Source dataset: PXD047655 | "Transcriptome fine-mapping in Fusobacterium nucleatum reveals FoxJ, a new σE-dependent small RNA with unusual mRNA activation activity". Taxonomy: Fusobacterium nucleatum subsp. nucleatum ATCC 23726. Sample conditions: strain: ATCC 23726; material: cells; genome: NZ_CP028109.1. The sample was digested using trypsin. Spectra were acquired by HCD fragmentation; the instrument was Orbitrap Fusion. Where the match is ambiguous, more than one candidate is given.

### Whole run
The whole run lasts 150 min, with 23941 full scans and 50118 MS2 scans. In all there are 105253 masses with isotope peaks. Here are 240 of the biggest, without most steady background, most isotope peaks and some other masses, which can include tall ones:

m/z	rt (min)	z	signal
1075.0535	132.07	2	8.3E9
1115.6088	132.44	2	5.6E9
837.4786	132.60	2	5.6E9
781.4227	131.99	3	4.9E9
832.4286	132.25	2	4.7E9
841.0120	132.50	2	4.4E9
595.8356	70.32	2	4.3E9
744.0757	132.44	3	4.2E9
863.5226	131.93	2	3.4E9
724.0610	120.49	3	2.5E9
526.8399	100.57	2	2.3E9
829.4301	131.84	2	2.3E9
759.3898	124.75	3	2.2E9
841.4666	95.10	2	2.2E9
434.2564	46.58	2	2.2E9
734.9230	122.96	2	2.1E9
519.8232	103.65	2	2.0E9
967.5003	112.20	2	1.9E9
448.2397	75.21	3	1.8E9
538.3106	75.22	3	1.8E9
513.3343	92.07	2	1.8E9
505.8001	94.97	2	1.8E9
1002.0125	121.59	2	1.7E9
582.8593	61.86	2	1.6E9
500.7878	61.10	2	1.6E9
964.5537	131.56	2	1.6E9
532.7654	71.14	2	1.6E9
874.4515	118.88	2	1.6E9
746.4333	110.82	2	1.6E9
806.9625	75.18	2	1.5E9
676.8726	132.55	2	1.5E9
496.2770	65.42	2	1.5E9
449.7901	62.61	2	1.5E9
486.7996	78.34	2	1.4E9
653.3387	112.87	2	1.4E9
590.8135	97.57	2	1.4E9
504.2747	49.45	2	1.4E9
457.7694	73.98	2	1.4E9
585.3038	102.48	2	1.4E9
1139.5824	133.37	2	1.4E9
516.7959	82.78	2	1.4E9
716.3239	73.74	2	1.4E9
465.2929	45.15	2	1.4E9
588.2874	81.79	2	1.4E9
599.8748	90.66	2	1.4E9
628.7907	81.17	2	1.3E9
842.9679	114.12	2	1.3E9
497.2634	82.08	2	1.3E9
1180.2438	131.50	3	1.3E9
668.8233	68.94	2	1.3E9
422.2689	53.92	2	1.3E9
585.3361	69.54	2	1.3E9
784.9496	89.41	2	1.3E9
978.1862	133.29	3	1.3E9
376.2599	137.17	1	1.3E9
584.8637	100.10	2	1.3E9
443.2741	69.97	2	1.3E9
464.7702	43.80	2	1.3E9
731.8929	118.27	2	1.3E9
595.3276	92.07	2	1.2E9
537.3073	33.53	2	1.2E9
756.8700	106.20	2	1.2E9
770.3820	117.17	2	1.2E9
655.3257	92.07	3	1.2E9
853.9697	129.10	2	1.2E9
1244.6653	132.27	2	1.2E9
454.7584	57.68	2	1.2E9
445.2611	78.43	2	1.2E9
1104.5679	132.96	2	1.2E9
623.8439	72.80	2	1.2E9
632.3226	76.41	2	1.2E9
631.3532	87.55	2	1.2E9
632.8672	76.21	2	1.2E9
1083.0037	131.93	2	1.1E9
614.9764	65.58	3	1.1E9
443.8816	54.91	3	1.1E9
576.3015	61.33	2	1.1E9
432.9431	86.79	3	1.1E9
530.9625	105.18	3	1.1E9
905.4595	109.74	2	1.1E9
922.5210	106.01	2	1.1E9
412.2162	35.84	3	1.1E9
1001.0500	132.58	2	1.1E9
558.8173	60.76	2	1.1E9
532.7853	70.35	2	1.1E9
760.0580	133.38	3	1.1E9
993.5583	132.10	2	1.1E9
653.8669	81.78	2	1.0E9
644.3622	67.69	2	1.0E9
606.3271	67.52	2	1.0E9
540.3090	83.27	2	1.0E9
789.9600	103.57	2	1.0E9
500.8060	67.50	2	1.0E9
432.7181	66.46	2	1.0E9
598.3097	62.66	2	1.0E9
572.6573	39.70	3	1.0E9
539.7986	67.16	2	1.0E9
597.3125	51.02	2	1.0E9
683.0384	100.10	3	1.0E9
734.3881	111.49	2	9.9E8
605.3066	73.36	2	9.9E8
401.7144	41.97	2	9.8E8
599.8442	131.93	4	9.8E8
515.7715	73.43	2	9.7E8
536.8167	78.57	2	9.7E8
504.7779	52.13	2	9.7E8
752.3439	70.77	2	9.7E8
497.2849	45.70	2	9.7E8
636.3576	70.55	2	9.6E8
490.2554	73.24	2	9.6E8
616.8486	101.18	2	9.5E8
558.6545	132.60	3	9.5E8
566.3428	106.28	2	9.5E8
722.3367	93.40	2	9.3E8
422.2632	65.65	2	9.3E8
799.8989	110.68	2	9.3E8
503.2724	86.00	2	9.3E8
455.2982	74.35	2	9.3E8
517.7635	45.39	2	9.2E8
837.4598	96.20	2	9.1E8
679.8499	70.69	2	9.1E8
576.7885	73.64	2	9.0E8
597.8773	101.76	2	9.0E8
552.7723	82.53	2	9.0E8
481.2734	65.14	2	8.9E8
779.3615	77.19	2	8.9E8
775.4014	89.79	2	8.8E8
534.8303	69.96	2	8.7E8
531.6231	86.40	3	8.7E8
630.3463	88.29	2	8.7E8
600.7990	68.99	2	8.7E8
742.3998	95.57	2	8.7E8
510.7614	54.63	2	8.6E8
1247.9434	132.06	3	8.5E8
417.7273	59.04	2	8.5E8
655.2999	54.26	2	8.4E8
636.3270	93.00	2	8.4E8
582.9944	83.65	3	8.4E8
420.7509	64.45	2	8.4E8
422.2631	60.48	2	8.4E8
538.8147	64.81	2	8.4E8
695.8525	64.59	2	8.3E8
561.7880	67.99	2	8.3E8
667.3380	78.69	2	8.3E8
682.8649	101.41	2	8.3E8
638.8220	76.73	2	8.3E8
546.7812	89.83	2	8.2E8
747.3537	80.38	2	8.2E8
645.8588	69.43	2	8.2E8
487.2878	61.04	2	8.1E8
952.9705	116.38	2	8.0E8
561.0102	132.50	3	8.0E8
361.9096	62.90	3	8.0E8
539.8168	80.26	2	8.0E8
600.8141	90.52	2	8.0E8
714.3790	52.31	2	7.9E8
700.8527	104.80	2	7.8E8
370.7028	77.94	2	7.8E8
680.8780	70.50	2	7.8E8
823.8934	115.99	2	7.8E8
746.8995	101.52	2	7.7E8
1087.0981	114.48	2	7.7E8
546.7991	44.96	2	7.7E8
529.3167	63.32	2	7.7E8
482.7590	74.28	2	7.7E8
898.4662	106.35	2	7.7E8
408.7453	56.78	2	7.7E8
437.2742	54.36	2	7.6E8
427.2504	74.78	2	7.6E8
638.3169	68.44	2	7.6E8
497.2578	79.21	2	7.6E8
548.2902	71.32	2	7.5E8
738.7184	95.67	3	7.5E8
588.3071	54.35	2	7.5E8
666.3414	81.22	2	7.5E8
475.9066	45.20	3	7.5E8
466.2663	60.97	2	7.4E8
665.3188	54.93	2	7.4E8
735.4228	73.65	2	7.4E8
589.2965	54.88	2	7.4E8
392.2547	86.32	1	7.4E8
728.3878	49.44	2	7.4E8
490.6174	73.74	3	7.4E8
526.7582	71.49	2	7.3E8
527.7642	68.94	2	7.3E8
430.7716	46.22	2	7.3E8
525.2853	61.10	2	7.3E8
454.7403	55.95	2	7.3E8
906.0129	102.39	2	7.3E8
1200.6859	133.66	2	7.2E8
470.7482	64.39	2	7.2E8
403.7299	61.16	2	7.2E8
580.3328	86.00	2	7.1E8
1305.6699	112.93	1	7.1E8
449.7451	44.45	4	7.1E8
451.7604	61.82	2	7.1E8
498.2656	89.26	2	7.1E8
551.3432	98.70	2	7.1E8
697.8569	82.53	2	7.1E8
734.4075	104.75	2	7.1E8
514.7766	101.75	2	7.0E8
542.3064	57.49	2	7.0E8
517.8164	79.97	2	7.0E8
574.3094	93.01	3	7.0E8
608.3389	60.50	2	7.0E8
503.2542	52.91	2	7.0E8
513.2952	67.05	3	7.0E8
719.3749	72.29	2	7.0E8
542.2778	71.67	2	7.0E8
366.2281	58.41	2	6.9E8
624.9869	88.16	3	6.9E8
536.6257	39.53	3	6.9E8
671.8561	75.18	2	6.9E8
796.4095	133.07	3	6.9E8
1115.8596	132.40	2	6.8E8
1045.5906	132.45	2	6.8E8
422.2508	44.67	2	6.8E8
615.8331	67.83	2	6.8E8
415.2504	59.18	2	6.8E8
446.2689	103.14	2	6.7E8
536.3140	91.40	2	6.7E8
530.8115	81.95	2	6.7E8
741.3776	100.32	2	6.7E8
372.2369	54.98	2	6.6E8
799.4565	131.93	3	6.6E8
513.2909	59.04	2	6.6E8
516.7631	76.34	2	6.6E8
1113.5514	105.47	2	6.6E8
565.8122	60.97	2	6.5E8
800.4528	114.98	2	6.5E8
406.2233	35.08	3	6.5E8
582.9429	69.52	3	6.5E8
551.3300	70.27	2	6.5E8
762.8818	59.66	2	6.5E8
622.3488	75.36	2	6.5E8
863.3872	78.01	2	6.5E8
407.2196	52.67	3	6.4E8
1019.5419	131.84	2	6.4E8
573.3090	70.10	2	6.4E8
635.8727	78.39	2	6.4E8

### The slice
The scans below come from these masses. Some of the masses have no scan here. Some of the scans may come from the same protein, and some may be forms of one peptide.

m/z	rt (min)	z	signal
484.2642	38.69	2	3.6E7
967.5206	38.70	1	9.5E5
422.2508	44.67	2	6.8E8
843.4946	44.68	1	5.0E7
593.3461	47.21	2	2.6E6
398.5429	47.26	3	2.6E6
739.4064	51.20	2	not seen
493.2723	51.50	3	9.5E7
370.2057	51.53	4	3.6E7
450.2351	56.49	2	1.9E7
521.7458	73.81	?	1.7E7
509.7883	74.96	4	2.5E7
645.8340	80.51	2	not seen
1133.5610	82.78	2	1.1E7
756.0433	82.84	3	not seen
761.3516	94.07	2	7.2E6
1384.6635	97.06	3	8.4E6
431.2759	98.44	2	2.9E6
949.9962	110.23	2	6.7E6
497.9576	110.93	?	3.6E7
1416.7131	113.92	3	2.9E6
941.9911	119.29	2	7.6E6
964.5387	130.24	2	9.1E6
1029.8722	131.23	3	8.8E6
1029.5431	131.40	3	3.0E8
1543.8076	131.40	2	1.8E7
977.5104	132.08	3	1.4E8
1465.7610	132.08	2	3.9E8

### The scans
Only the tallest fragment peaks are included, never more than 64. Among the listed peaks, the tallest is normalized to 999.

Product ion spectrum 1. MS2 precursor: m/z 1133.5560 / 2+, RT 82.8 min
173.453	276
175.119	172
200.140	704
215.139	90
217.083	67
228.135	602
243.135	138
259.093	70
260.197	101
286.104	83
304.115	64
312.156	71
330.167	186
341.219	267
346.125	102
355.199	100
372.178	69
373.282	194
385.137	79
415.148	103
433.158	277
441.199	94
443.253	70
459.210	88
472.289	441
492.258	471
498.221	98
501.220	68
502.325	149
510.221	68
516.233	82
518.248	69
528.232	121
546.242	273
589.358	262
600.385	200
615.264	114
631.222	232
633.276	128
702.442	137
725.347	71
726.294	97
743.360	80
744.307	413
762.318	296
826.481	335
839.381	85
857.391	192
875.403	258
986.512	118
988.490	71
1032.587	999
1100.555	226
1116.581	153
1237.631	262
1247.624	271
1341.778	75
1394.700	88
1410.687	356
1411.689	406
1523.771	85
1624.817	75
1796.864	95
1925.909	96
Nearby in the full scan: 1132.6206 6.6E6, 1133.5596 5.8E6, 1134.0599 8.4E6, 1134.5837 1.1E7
Assignments: {"200.140": "a2", "228.135": "b2", "472.289": "y4", "1411.689": "y11 M+1", "1410.687": "y11", "826.481": "y7", "1247.624": "y10", "341.219": "b3", "1100.555": "y9", "600.385": "y5", "330.167": "internal DTI", "175.119": "y1", "986.512": "y8", "355.199": "internal PEK", "1925.909": "y16", "1796.864": "y15", "1523.771": "y12", "743.360": "b7", "1624.817": "y13", "312.156": "internal DTI-H2O", "725.347": "b7-H2O"}
Rank 1: NIIEGDTIYFNC[Carbamidomethyl]PEKPVTR
Assignment confidence: fairly high, 90%
From: YhcH/YjgK/YiaL family protein (HMPREF0397_0898, D5RCG3)

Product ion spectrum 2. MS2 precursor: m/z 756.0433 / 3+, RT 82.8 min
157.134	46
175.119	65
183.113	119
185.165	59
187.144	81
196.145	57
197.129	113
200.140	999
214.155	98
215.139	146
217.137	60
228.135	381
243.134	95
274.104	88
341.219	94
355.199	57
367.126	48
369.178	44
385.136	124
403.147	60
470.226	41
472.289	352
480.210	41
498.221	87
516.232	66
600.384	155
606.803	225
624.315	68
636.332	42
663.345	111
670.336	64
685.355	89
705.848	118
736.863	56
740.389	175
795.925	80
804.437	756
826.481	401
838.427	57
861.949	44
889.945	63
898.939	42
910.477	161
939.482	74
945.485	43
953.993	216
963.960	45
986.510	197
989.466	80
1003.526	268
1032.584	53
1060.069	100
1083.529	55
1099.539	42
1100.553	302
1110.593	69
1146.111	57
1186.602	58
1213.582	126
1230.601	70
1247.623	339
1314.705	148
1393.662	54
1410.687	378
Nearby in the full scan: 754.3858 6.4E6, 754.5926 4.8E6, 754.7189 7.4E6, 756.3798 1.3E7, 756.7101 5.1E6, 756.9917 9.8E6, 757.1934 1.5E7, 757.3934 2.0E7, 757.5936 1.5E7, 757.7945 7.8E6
Same neutral mass as scan 1, in a different charge state and at about the same time. Shared peaks include scan 1's y1, y4, y5, y7, y8, y9, y10 and y11.
Assignments: {"200.140": "a2", "826.481": "y7", "228.135": "b2", "1410.687": "y11", "472.289": "y4", "1247.623": "y10", "1100.553": "y9", "986.510": "y8", "600.384": "y5", "215.139": "internal TI", "705.848": "y11^2+", "197.129": "internal PV", "243.134": "internal IE", "341.219": "b3", "274.104": "internal GDT", "187.144": "internal TI-CO", "1230.601": "y10-NH3", "624.315": "y10^2+", "175.119": "y1", "403.147": "internal EGDT", "838.427": "b8-H2O", "355.199": "internal PEK", "1083.529": "y9-NH3", "1393.662": "y11-NH3", "898.939": "y15^2+"}
Rank 1: NIIEGDTIYFNC[Carbamidomethyl]PEKPVTR
Assignment confidence: high, 99%
From: YhcH/YjgK/YiaL family protein (HMPREF0397_0898, D5RCG3)

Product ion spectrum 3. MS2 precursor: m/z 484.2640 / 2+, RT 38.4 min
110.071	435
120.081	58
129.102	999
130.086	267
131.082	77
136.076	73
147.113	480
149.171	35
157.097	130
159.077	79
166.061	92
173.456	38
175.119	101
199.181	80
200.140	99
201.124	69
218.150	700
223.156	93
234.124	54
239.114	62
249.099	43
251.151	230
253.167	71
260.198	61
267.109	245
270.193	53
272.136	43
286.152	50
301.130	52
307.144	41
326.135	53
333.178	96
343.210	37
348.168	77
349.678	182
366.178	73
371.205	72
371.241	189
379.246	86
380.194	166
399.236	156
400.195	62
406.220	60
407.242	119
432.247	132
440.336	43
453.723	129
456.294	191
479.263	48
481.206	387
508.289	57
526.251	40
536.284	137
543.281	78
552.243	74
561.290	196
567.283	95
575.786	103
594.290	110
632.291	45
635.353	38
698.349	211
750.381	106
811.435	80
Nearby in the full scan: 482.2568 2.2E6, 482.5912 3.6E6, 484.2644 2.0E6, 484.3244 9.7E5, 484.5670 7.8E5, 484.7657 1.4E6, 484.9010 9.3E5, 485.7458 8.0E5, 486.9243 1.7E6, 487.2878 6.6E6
Assignments: {"129.102": "a2", "218.150": "y2", "147.113": "y1", "110.071": "imm(H)", "481.206": "internal HEVD", "130.086": "y1-NH3", "267.109": "internal HE", "251.151": "internal LH", "698.349": "y6", "561.290": "y5", "349.678": "y6^2+", "380.194": "internal LHE", "536.284": "b5", "432.247": "y4", "157.097": "b2", "407.242": "b4", "750.381": "b7", "200.140": "y2-H2O", "333.178": "y3", "223.156": "internal LH-CO", "379.246": "a4", "811.435": "y7", "543.281": "y5-H2O", "348.168": "internal HEV-H2O", "366.178": "internal HEV", "201.124": "y2-NH3", "239.114": "internal HE-CO", "406.220": "y7^2+", "508.289": "a5", "479.263": "internal VLHE", "249.099": "internal HE-H2O", "635.353": "b6"}
Rank 1: GVLHEVDAK
Assignment confidence: high, 99%
From: Electron transfer flavoprotein domain protein (etfB, D5RDU8)

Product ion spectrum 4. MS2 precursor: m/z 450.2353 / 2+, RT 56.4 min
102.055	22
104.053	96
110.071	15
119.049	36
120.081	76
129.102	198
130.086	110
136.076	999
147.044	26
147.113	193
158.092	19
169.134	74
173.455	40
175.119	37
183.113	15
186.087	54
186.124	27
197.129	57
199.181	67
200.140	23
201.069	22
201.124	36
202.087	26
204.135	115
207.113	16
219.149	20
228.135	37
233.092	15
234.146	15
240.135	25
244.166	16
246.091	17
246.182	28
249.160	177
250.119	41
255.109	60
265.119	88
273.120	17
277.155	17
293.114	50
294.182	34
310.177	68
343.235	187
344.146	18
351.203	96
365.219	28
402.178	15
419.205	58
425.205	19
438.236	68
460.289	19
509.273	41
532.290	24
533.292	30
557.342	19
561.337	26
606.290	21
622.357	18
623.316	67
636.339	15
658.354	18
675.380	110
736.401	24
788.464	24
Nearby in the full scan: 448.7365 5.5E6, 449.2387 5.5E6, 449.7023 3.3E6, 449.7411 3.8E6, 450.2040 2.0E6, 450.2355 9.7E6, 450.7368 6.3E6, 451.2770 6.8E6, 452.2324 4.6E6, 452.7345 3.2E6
Assignments: {"136.076": "imm(Y)", "129.102": "y1-H2O", "147.113": "y1", "249.160": "a2", "204.135": "y2", "130.086": "y1-NH3", "351.203": "y3", "120.081": "imm(F)", "438.236": "y4", "623.316": "y6", "255.109": "internal NAS-H2O", "186.087": "internal NA", "509.273": "y5", "228.135": "internal LN", "186.124": "y2-H2O", "736.401": "y7", "200.140": "internal LN-CO", "606.290": "y6-NH3", "158.092": "internal NA-CO", "273.120": "internal NAS", "277.155": "b2"}
Rank 1: YLNASFGK
Assignment confidence: high, 99%
From: YhcH/YjgK/YiaL family protein (HMPREF0397_0898, D5RCG3)

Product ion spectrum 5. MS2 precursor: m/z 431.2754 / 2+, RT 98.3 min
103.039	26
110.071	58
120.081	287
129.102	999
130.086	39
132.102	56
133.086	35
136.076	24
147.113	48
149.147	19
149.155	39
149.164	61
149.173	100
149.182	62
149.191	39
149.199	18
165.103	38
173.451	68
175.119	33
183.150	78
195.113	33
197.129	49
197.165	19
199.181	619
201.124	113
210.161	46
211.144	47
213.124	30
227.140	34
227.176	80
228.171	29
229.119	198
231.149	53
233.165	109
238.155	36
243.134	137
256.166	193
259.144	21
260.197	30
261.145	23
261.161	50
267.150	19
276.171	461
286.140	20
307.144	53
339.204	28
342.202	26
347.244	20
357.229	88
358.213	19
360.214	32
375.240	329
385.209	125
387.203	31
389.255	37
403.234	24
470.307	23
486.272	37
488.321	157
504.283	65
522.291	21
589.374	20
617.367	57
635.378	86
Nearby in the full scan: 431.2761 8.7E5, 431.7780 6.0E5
Assignments: {"199.181": "a2", "375.240": "internal FKV", "120.081": "imm(F)", "488.321": "internal IFKV", "243.134": "y2-H2O", "635.378": "y5", "227.176": "b2", "504.283": "internal FKVE", "617.367": "y5-H2O", "132.102": "y1", "389.255": "internal IFK", "360.214": "y3", "342.202": "y3-H2O", "261.145": "y2"}
Rank 1: IIFKVEI
Assignment confidence: low, 45%
Other possibilities: IIFKVEL (very low, 10%); anything else (low, 45%)
These differ only by I and L, which have the same mass.
From: YhcH/YjgK/YiaL family protein (HMPREF0397_0898, D5RCG3), if the peptide is right

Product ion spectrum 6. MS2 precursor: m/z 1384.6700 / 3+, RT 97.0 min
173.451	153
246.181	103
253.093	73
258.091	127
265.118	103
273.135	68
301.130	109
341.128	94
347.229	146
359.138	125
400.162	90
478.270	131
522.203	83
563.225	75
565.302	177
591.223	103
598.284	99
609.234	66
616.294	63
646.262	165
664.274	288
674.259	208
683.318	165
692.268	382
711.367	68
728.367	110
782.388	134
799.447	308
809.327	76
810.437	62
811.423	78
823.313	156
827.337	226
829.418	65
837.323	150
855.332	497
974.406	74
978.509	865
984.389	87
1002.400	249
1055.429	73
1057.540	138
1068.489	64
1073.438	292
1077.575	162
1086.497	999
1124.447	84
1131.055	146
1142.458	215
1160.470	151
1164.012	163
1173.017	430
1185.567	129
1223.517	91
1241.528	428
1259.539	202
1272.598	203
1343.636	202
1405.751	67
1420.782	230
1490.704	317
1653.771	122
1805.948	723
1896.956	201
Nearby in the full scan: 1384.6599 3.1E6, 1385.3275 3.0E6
Assignments: no ion series assigned
Rank 1: no peptide assigned

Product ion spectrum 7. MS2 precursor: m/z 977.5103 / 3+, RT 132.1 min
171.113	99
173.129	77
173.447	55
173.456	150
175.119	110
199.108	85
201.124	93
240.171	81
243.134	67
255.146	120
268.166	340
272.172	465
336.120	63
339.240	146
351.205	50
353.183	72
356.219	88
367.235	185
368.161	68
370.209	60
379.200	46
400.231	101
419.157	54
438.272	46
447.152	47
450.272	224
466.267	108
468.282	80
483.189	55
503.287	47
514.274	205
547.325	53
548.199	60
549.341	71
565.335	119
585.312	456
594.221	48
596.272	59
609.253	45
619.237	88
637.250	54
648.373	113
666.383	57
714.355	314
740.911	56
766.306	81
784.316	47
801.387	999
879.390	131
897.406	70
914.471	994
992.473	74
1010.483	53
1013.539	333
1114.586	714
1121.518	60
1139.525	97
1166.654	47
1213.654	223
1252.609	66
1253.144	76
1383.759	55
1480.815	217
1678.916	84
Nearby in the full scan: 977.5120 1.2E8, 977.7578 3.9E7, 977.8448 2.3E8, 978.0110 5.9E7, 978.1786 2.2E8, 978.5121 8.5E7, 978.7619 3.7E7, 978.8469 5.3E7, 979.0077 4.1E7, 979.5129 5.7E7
Assignments: {"801.387": "y7", "914.471": "y8", "1114.586": "y10", "272.172": "y2", "585.312": "y5", "268.166": "internal PGL", "1013.539": "y9", "714.355": "y6", "1213.654": "y11", "1480.815": "y14", "514.274": "y4", "367.235": "internal PGLV", "879.390": "b8-H2O", "255.146": "y2-NH3", "565.335": "internal PTPGLV", "175.119": "y1", "466.267": "internal PTPGL", "400.231": "y3", "171.113": "internal GL", "1139.525": "b10", "201.124": "internal VT", "619.237": "b6-H2O", "356.219": "internal LLE", "199.108": "internal PT", "1678.916": "y16", "766.306": "b7-H2O", "468.282": "internal PGLVT", "173.129": "internal VT-CO", "992.473": "b9-H2O", "353.183": "internal PTPG", "897.406": "b8", "368.161": "internal GYF", "243.134": "internal LE", "1252.609": "b11", "336.120": "internal DGY", "1121.518": "b10-H2O", "740.911": "y14^2+", "1383.759": "y13", "483.189": "internal DGYF", "637.250": "b6", "1010.483": "b9", "784.316": "b7", "503.287": "internal FLLE", "609.253": "a6"}
Rank 1: ATEDGYFLLELPTPGLVTVLSEANQPR
Assignment confidence: high, 99%
From: Electron transfer flavoprotein domain protein (etfB, D5RDU8)

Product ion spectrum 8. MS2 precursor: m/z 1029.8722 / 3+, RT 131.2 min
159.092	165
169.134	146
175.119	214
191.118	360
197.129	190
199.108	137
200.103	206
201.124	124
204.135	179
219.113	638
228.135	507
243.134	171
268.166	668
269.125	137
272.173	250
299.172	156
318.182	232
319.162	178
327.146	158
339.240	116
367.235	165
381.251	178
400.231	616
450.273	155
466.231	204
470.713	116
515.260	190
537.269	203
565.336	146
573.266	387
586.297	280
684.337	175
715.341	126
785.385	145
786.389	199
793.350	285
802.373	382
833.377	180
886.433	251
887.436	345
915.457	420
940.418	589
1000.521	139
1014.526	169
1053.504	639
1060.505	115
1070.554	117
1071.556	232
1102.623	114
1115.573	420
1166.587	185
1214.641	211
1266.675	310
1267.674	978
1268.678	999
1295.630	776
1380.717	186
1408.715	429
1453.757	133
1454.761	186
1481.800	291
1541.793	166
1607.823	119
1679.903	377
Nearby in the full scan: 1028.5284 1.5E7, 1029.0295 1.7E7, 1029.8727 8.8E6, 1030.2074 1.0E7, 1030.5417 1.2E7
Against scan 7, the neutral mass is about 157.09 Da heavier. The peaks in common include scan 7's y1, y2 and y3.
Assignments: {"1295.630": "b11", "268.166": "internal PGL", "1053.504": "b9", "400.231": "y3", "940.418": "b8", "1408.715": "b12", "1115.573": "y10", "915.457": "y8", "573.266": "b5", "802.373": "y7", "1679.903": "y16", "1481.800": "y14", "793.350": "b7", "586.297": "y5", "272.173": "y2", "175.119": "y1", "1214.641": "y11", "515.260": "y4", "1380.717": "a12", "1166.587": "b10", "243.134": "internal LE", "1014.526": "y9", "367.235": "internal PGLV", "565.336": "internal PTPGLV", "199.108": "internal PT", "715.341": "y6", "201.124": "internal VT", "470.713": "b8^2+"}
Rank 1: RATEDGYFLLELPTPGLVTVLSEAN[Deamidated]QPR
Assignment confidence: high, 99%
From: Electron transfer flavoprotein domain protein (etfB, D5RDU8)

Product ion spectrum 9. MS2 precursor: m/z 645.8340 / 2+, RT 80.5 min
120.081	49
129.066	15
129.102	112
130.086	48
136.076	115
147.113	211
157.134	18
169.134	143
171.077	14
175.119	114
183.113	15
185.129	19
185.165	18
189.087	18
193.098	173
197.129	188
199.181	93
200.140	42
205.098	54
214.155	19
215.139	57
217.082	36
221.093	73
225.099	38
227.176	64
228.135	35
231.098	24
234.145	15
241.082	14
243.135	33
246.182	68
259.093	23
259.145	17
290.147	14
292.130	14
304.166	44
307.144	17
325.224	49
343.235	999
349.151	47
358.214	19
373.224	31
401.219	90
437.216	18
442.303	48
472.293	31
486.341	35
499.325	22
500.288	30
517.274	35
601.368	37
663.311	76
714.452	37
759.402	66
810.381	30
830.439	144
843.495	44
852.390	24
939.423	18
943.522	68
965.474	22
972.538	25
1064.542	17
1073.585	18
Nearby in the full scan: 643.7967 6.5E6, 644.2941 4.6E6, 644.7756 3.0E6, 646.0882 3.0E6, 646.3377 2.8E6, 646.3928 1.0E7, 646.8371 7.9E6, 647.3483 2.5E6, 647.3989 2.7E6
Assignments: {"175.119": "y1", "843.495": "y7", "601.368": "y5", "714.452": "y6", "217.082": "b2", "486.341": "y4", "972.538": "y8", "1073.585": "y9", "189.087": "a2"}
Rank 1: TDTEEIDVLVR isolated at M+1
Assignment confidence: fairly high, 90%
From: RND transporter, HAE1/HME family, permease protein (HMPREF0397_1742, D5REV7)

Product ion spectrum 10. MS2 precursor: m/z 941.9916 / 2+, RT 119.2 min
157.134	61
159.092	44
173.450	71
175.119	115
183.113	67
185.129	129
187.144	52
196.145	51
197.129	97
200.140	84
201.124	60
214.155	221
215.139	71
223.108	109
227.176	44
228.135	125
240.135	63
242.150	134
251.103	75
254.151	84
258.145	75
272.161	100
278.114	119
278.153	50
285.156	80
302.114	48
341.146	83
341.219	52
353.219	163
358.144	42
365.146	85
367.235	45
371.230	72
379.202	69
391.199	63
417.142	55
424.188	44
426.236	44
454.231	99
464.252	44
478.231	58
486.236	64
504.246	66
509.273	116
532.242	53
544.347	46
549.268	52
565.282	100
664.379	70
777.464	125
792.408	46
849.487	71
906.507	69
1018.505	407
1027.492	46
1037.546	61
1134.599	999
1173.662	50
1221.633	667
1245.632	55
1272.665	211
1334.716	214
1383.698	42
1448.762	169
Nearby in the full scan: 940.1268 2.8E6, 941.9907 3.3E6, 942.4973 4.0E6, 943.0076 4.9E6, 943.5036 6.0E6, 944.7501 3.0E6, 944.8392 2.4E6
Assignments: {"1134.599": "y9", "1221.633": "y10", "1334.716": "y11", "1448.762": "y12", "185.129": "b2", "228.135": "internal NL", "777.464": "y6", "278.114": "internal YN", "175.119": "y1", "223.108": "internal SY-CO", "272.161": "b3", "365.146": "internal SYN", "200.140": "internal NL-CO", "254.151": "b3-H2O", "251.103": "internal SY", "664.379": "y5", "906.507": "y7", "183.113": "internal LS-H2O", "391.199": "internal YNL", "157.134": "a2", "1037.546": "y8", "201.124": "internal LS", "478.231": "internal SYNL", "532.242": "b5-NH3", "549.268": "b5", "358.144": "internal PME"}
Rank 1: LASYNLSPMELYNIVR
Assignment confidence: high, 99%
From: RND transporter, HAE1/HME family, permease protein (HMPREF0397_1742, D5REV7)
Looks chimeric with: IGVTLQPYYSFAANIVK, charge 2, m/z 942.52; its peaks: b4 371.230, y5 544.347, y8 849.487, y11 1272.665

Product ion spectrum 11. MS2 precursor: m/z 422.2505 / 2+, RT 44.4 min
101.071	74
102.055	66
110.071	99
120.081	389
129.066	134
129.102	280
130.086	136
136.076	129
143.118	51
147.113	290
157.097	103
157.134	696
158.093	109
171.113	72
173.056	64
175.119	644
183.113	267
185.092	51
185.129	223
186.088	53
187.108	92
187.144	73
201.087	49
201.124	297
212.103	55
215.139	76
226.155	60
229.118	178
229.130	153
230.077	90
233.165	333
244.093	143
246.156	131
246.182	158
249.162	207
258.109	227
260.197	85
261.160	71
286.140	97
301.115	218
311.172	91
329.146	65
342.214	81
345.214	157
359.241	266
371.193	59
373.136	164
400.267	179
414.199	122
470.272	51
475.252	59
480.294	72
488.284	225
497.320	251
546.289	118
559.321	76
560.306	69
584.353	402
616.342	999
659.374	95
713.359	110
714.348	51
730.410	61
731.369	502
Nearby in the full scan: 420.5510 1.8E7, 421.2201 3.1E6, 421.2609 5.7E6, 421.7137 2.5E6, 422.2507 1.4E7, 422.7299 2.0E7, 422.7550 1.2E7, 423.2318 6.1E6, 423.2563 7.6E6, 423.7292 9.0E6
Assignments: {"147.113": "y1", "129.102": "y1-H2O", "345.214": "y3", "130.086": "y1-NH3", "171.113": "b2", "560.306": "y6", "730.410": "y8", "143.118": "a2"}
Rank 1: IGLAGSPTK
Assignment confidence: fairly high, 85%
Other possibilities: AIIANDVK (very low, 10%)
Another sequence also explains some of the peaks.
From: Electron transfer flavoprotein domain protein (etfB, D5RDU8)

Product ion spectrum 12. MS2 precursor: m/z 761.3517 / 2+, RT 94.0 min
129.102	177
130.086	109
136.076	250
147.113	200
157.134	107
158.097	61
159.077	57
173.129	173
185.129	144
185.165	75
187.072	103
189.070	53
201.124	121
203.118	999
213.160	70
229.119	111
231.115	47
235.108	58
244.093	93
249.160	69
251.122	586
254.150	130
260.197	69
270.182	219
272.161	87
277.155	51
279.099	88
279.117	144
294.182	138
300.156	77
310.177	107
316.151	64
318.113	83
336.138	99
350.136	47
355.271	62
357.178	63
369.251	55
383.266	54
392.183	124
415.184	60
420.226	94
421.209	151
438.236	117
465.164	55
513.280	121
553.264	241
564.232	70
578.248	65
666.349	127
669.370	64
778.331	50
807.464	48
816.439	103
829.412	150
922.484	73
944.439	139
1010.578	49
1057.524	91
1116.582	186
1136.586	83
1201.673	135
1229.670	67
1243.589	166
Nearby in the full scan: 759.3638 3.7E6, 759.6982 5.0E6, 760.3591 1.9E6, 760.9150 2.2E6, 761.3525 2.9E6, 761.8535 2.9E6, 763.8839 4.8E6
Assignments: {"251.122": "a2", "136.076": "imm(Y)", "553.264": "y4", "147.113": "y1", "129.102": "y1-H2O", "1243.589": "y10", "421.209": "y3-NH3", "829.412": "y6", "279.117": "b2", "944.439": "y7", "666.349": "y5", "392.183": "internal LDY", "438.236": "y3", "130.086": "y1-NH3", "310.177": "y2", "336.138": "b3", "420.226": "y3-H2O", "1057.524": "y8", "318.113": "internal MGE", "300.156": "internal GEL", "357.178": "internal IDQ", "415.184": "internal GELD"}
Rank 1: FMGELDYIDQYK
Assignment confidence: high, 99%
From: RND transporter, HAE1/HME family, permease protein (HMPREF0397_1742, D5REV7)

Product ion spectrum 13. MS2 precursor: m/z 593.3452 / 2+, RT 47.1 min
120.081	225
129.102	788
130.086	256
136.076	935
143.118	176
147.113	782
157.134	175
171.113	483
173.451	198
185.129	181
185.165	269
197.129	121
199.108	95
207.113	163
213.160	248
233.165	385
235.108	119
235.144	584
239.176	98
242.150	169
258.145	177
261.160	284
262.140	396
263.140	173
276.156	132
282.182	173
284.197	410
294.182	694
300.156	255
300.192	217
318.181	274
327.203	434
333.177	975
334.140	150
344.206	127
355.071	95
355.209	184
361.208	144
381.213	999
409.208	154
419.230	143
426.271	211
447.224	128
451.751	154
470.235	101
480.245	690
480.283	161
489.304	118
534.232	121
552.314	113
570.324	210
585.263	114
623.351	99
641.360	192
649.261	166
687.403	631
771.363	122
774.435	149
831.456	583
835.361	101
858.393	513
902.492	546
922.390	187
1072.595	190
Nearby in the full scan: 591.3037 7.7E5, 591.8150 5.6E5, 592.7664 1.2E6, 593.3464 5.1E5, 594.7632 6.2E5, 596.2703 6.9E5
Against scan 11, this peptide measures about 342.19 Da heavier. The peaks in common include scan 11's b2 and y1. Shifted by that mass: that scan's y3 to 687.403 (y6 here), y6 to 902.492 (y9 here), y8 to 1072.595 (y11 here).
Assignments: {"129.102": "y1-H2O", "147.113": "y1", "687.403": "y6", "831.456": "y8", "902.492": "y9", "171.113": "b2", "327.203": "internal PTK", "284.197": "b3", "262.140": "y2", "130.086": "y1-NH3", "426.271": "internal PTKV", "1072.595": "y11", "143.118": "a2", "242.150": "internal GLA", "451.751": "y9^2+", "774.435": "y7", "361.208": "y3", "344.206": "y6^2+", "489.304": "y4"}
Rank 1: IGLAGSPTKVN[Deamidated]K
Assignment confidence: high, 99%
From: Electron transfer flavoprotein domain protein (etfB, D5RDU8)

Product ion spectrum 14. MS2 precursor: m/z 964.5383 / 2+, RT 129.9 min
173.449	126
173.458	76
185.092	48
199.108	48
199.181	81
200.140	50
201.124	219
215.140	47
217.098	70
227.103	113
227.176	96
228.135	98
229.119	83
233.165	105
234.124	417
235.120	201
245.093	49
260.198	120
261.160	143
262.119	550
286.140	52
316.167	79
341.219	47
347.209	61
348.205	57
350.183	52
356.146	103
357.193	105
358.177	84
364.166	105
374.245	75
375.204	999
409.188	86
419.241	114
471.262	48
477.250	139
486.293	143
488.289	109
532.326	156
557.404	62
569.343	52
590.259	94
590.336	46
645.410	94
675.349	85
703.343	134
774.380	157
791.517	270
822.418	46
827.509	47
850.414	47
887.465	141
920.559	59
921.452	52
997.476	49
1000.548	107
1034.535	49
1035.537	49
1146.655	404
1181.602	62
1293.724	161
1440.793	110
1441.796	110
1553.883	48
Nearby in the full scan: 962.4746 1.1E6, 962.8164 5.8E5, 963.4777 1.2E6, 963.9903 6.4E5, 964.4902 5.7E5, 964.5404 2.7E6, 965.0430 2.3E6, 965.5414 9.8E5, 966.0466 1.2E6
Assignments: {"375.204": "b3", "262.119": "b2", "234.124": "a2", "1146.655": "y10", "791.517": "y7", "235.120": "internal PH", "1293.724": "y11", "532.326": "internal PHLAL", "261.160": "internal FL", "477.250": "internal EPHL", "703.343": "internal PEEPHL", "260.198": "y2", "419.241": "internal PHLA", "227.103": "internal PE", "1441.796": "y12 M+1", "1440.793": "y12", "488.289": "b4", "357.193": "b3-H2O", "233.165": "internal FL-CO", "356.146": "internal PEE", "227.176": "internal LL", "590.259": "internal PEEPH", "645.410": "internal PHLALL", "358.177": "b3-NH3", "199.181": "internal LL-CO", "374.245": "internal FLL", "557.404": "y5", "347.209": "a3", "920.559": "y8", "348.205": "internal PHL", "245.093": "b2-NH3", "1553.883": "y13", "471.262": "b4-NH3", "199.108": "internal PE-CO"}
Rank 1: NFLLFFPEEPHLALLK
Assignment confidence: high, 99%
From: YhcH/YjgK/YiaL family protein (HMPREF0397_0898, D5RCG3)

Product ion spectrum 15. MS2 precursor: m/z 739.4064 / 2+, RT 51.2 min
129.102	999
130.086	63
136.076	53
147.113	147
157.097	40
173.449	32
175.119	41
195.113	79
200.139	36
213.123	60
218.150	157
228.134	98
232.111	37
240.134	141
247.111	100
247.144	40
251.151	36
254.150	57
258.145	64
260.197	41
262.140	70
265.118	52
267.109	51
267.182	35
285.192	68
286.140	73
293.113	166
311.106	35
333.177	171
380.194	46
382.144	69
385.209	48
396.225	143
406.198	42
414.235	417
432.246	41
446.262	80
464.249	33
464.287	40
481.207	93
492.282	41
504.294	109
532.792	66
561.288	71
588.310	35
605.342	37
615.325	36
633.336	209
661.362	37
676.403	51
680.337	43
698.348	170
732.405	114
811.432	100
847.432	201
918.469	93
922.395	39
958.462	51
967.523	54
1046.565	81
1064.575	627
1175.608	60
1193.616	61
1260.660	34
Compared with scan 3, this peptide measures about 510.28 Da heavier. Recurring here: that scan's b2, y1, y2, y3, y4, y5, y6 and y7. Moved by the same mass, divided by the ion's charge: scan 3's b5 to 1046.565 (b10 here), b7 to 1260.660 (b12 here), y7^2+ to 661.362 (y12^2+ here).
Assignments: {"129.102": "a2", "1064.575": "y10", "414.235": "b4", "633.336": "internal PGVLHE", "333.177": "y3", "698.348": "y6", "218.150": "y2", "147.113": "y1", "396.225": "b4-H2O", "240.134": "internal KE-H2O", "504.294": "internal PGVLH", "811.432": "y7", "481.207": "internal HEVD", "1046.565": "b10", "286.140": "internal VDA", "561.288": "y5", "285.192": "b3", "532.792": "y10^2+", "258.145": "internal KE", "130.086": "y1-NH3", "1193.616": "y11", "1175.608": "y11-H2O", "254.150": "internal PGV", "967.523": "y9", "267.109": "internal HE", "380.194": "internal LHE", "680.337": "y6-H2O", "432.246": "y4", "157.097": "b2", "661.362": "y12^2+", "200.139": "y2-H2O", "251.151": "internal LH", "588.310": "y11-H2O^2+", "267.182": "b3-H2O", "1260.660": "b12"}
Rank 1: GVKEPGVLHEVDAK
Assignment confidence: high, 99%
From: Electron transfer flavoprotein domain protein (etfB, D5RDU8)

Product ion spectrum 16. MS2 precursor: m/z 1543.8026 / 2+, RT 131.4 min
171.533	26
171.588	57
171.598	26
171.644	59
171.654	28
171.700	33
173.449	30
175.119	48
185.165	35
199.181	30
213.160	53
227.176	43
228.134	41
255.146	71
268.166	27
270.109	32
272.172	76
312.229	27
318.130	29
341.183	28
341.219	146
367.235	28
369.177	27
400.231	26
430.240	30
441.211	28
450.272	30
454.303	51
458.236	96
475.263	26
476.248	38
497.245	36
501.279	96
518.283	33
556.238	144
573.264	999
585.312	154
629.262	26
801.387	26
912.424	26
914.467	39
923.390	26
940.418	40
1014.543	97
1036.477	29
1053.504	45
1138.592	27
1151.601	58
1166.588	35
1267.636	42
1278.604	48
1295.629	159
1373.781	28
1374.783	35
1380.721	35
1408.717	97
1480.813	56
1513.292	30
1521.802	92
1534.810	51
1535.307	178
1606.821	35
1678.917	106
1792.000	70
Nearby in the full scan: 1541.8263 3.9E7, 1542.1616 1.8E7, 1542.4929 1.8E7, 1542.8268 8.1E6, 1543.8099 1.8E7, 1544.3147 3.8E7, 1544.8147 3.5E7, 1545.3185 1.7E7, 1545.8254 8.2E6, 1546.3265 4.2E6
Relative to scan 8, this peptide measures about 1.00 Da lighter. Recurring here: that scan's b8, b9, b10, b11, b12, y1, y2 and y3. Moved by the same mass: scan 8's y7 to 801.387, y8 to 914.467, y14 to 1480.813, y16 to 1678.917.
Assignments: {"573.264": "b5", "1535.307": "precursor-NH3^2+", "1295.629": "b11", "585.312": "y5", "556.238": "b5-NH3", "1678.917": "y16", "1408.717": "b12", "458.236": "b4", "272.172": "y2", "255.146": "y2-NH3", "1792.000": "y17", "1480.813": "y14", "213.160": "internal LV", "1534.810": "precursor-H2O^2+", "1278.604": "b11-NH3", "175.119": "y1", "1053.504": "b9", "227.176": "internal LL", "1267.636": "a11", "940.418": "b8", "914.467": "y8", "497.245": "y4-NH3", "1606.821": "b14", "1380.721": "a12", "1166.588": "b10", "185.165": "internal LV-CO", "430.240": "a4", "199.181": "internal LL-CO", "1036.477": "b9-NH3", "441.211": "b4-NH3", "367.235": "internal PGLV", "268.166": "internal PGL", "1138.592": "a10", "400.231": "y3", "912.424": "a8", "923.390": "b8-NH3", "801.387": "y7"}
Rank 1: RATEDGYFLLELPTPGLVTVLSEANQPR
Assignment confidence: fairly high, 90%
From: Electron transfer flavoprotein domain protein (etfB, D5RDU8)

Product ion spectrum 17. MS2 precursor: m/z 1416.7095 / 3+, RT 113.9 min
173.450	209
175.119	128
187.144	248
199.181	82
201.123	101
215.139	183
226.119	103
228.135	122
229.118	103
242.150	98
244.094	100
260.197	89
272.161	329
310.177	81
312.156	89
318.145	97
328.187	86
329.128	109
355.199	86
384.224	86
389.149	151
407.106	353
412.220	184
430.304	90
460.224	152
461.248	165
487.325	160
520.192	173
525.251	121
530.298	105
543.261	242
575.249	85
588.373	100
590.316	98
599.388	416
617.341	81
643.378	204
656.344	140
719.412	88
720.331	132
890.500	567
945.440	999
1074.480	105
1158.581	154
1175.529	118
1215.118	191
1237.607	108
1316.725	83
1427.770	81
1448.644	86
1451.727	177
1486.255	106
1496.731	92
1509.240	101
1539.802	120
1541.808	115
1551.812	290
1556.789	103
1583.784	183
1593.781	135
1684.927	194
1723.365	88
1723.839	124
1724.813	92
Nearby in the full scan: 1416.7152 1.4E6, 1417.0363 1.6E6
Assignments: no ion series assigned
Rank 1: unknown
A peptide near this m/z would explain some peaks: MC[Carbamidomethyl]DLVLDGGFGAFC[Carbamidomethyl]LTEPGAGSDASAGR, charge 2, m/z 1416.13; its peaks: y1 175.119, b3 407.106, y5 461.248, b4 520.192, y8 720.331, y11 945.440, y12 1074.480, y13 1175.529, y15 1448.644

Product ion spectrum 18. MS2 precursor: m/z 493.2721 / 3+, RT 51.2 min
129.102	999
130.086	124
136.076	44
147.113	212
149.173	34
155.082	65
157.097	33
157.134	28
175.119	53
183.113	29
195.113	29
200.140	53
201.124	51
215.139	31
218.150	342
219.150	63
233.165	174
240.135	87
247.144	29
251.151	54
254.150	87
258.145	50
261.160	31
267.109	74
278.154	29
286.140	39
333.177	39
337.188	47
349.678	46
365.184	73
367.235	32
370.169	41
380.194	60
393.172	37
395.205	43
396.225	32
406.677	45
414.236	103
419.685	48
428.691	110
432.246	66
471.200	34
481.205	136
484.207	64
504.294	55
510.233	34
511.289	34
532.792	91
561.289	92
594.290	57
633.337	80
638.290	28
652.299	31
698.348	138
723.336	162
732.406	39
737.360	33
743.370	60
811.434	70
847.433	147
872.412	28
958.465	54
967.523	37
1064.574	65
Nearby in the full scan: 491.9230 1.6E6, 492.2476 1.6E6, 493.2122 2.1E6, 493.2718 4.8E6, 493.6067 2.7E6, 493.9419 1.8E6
The same neutral mass as scan 15, in a different charge state and at about the same time. Recurring here: scan 15's y3, y4, y5, y6, y7, y9, y10 and y10^2+.
Assignments: {"129.102": "a2", "218.150": "y2", "147.113": "y1", "698.348": "y6", "481.205": "internal HEVD", "130.086": "y1-NH3", "414.236": "b4", "561.289": "y5", "532.792": "y10^2+", "240.135": "internal KE-H2O", "254.150": "internal PGV", "633.337": "internal PGVLHE", "267.109": "internal HE", "811.434": "y7", "432.246": "y4", "155.082": "internal PG", "1064.574": "y10", "380.194": "internal LHE", "504.294": "internal PGVLH", "251.151": "internal LH", "200.140": "y2-H2O", "201.124": "y2-NH3", "258.145": "internal KE", "349.678": "y6^2+", "333.177": "y3", "286.140": "internal VDA", "967.523": "y9", "511.289": "b5", "157.097": "b2", "396.225": "b4-H2O", "367.235": "internal PGVL", "247.144": "b5-H2O^2+"}
Rank 1: GVKEPGVLHEVDAK
Assignment confidence: high, 99%
From: Electron transfer flavoprotein domain protein (etfB, D5RDU8)

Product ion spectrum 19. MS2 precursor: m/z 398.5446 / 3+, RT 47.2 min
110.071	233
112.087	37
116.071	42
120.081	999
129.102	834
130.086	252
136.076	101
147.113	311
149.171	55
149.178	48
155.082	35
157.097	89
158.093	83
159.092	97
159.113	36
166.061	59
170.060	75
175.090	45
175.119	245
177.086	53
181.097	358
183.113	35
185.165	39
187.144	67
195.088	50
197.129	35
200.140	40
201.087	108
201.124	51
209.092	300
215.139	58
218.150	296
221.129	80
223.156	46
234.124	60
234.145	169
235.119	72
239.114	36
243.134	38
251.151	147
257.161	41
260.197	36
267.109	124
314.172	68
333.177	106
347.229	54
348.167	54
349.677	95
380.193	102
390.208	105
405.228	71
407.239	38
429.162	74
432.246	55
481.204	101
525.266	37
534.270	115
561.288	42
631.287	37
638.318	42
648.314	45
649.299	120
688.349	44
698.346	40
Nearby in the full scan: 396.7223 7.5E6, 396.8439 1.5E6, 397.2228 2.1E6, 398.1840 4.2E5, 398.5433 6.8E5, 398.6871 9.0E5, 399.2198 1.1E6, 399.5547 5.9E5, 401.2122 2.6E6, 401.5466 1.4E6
Relative to scan 3, this peptide measures about 226.10 Da heavier. The peaks in common include scan 3's y1, y2, y3, y4, y5, y6 and y6^2+.
Assignments: {"129.102": "y1-H2O", "147.113": "y1", "209.092": "b2-H2O", "218.150": "y2", "130.086": "y1-NH3", "110.071": "imm(H)", "333.177": "y3", "380.193": "internal LHE", "481.204": "internal HEVD", "349.677": "y6^2+", "432.246": "y4", "201.124": "y2-NH3", "561.288": "y5", "200.140": "y2-H2O", "698.346": "y6", "407.239": "internal GVLH"}
Rank 1: EPGVLHEVDAK
Assignment confidence: high, 99%
From: Electron transfer flavoprotein domain protein (etfB, D5RDU8)

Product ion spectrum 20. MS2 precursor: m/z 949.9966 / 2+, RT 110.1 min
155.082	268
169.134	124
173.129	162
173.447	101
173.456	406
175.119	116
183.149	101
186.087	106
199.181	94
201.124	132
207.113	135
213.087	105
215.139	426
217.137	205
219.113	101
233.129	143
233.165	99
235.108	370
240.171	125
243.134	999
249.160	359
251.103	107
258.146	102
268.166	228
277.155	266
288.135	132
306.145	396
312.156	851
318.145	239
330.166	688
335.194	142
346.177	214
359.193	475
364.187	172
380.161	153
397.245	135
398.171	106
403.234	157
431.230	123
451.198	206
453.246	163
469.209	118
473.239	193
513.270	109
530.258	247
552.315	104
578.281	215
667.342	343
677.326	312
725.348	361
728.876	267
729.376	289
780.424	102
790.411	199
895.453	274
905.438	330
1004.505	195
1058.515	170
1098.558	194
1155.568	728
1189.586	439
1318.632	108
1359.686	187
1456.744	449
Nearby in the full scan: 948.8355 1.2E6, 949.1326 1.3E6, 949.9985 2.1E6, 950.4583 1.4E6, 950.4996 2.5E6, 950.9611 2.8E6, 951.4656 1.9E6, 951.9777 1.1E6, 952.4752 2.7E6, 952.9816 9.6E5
Assignments: {"243.134": "b2", "312.156": "b3-H2O", "330.166": "b3", "359.193": "y3", "1456.744": "y14", "1189.586": "y11", "215.139": "a2", "905.438": "y8", "677.326": "y6", "729.376": "y14^2+ M+1", "728.876": "y14^2+", "530.258": "y5", "268.166": "internal LPG", "790.411": "y7", "1004.505": "y9", "473.239": "y4", "1359.686": "y13", "453.246": "internal PGIGQ", "552.315": "internal PGIGQV"}
Rank 1: LESLPGIGQVDIFGNPDK
Assignment confidence: high, 99%
From: RND transporter, HAE1/HME family, permease protein (HMPREF0397_1742, D5REV7)
Looks chimeric with: LYSFAYPYGIFNETSK, charge 2, m/z 950.46; its peaks: b2 277.155, y3 335.194, b3 364.187, y5 578.281, y6 725.348, y8 895.453, y9 1058.515, y10 1155.568, y11 1318.632

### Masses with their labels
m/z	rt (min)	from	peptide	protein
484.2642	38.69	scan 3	GVLHEVDAK	etfB
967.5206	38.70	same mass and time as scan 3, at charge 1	GVLHEVDAK	etfB
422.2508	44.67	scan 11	IGLAGSPTK	etfB
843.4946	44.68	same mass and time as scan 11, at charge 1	IGLAGSPTK	etfB
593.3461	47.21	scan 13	IGLAGSPTKVN[Deamidated]K	etfB
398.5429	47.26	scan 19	EPGVLHEVDAK	etfB
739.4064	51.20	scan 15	GVKEPGVLHEVDAK	etfB
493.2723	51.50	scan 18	GVKEPGVLHEVDAK	etfB
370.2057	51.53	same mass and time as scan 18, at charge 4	GVKEPGVLHEVDAK	etfB
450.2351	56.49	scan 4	YLNASFGK	YhcH/YjgK/YiaL family protein (D5RCG3)
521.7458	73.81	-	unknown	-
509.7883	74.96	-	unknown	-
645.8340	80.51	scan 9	TDTEEIDVLVR isolated at M+1	RND transporter, HAE1/HME family, permease protein (D5REV7)
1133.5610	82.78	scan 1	NIIEGDTIYFNC[Carbamidomethyl]PEKPVTR	YhcH/YjgK/YiaL family protein (D5RCG3)
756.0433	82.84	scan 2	NIIEGDTIYFNC[Carbamidomethyl]PEKPVTR	YhcH/YjgK/YiaL family protein (D5RCG3)
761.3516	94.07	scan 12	FMGELDYIDQYK	RND transporter, HAE1/HME family, permease protein (D5REV7)
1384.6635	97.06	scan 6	unknown	-
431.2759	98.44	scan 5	IIFKVEI (only a guess)	YhcH/YjgK/YiaL family protein (D5RCG3), if the peptide is right
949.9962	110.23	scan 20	LESLPGIGQVDIFGNPDK	RND transporter, HAE1/HME family, permease protein (D5REV7)
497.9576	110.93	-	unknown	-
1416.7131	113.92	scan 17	unknown	-
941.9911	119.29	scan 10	LASYNLSPMELYNIVR	RND transporter, HAE1/HME family, permease protein (D5REV7)
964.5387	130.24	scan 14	NFLLFFPEEPHLALLK	YhcH/YjgK/YiaL family protein (D5RCG3)
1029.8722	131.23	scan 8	RATEDGYFLLELPTPGLVTVLSEAN[Deamidated]QPR	etfB
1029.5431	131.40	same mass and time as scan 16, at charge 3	RATEDGYFLLELPTPGLVTVLSEANQPR	etfB
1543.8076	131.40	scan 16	RATEDGYFLLELPTPGLVTVLSEANQPR	etfB
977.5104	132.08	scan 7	ATEDGYFLLELPTPGLVTVLSEANQPR	etfB
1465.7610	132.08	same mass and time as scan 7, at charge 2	ATEDGYFLLELPTPGLVTVLSEANQPR	etfB

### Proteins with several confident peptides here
- Scans 1, 2, 4 and 14: 3 peptides of YhcH/YjgK/YiaL family protein (HMPREF0397_0898, D5RCG3). These scans cover residues 35-61 and 124-139 of its 155 residues. Scan 5 may belong here too.
- Scans 3, 7, 8, 11, 13, 15, 16, 18 and 19: 7 peptides of Electron transfer flavoprotein domain protein (etfB, D5RDU8). These scans cover residues 160-187, 217-228 and 233-246 of its 262 residues.
- Scans 9, 10, 12 and 20: 4 peptides of RND transporter, HAE1/HME family, permease protein (HMPREF0397_1742, D5REV7). These scans cover residues 164-181, 192-207, 229-240 and 731-741 of its 1020 residues.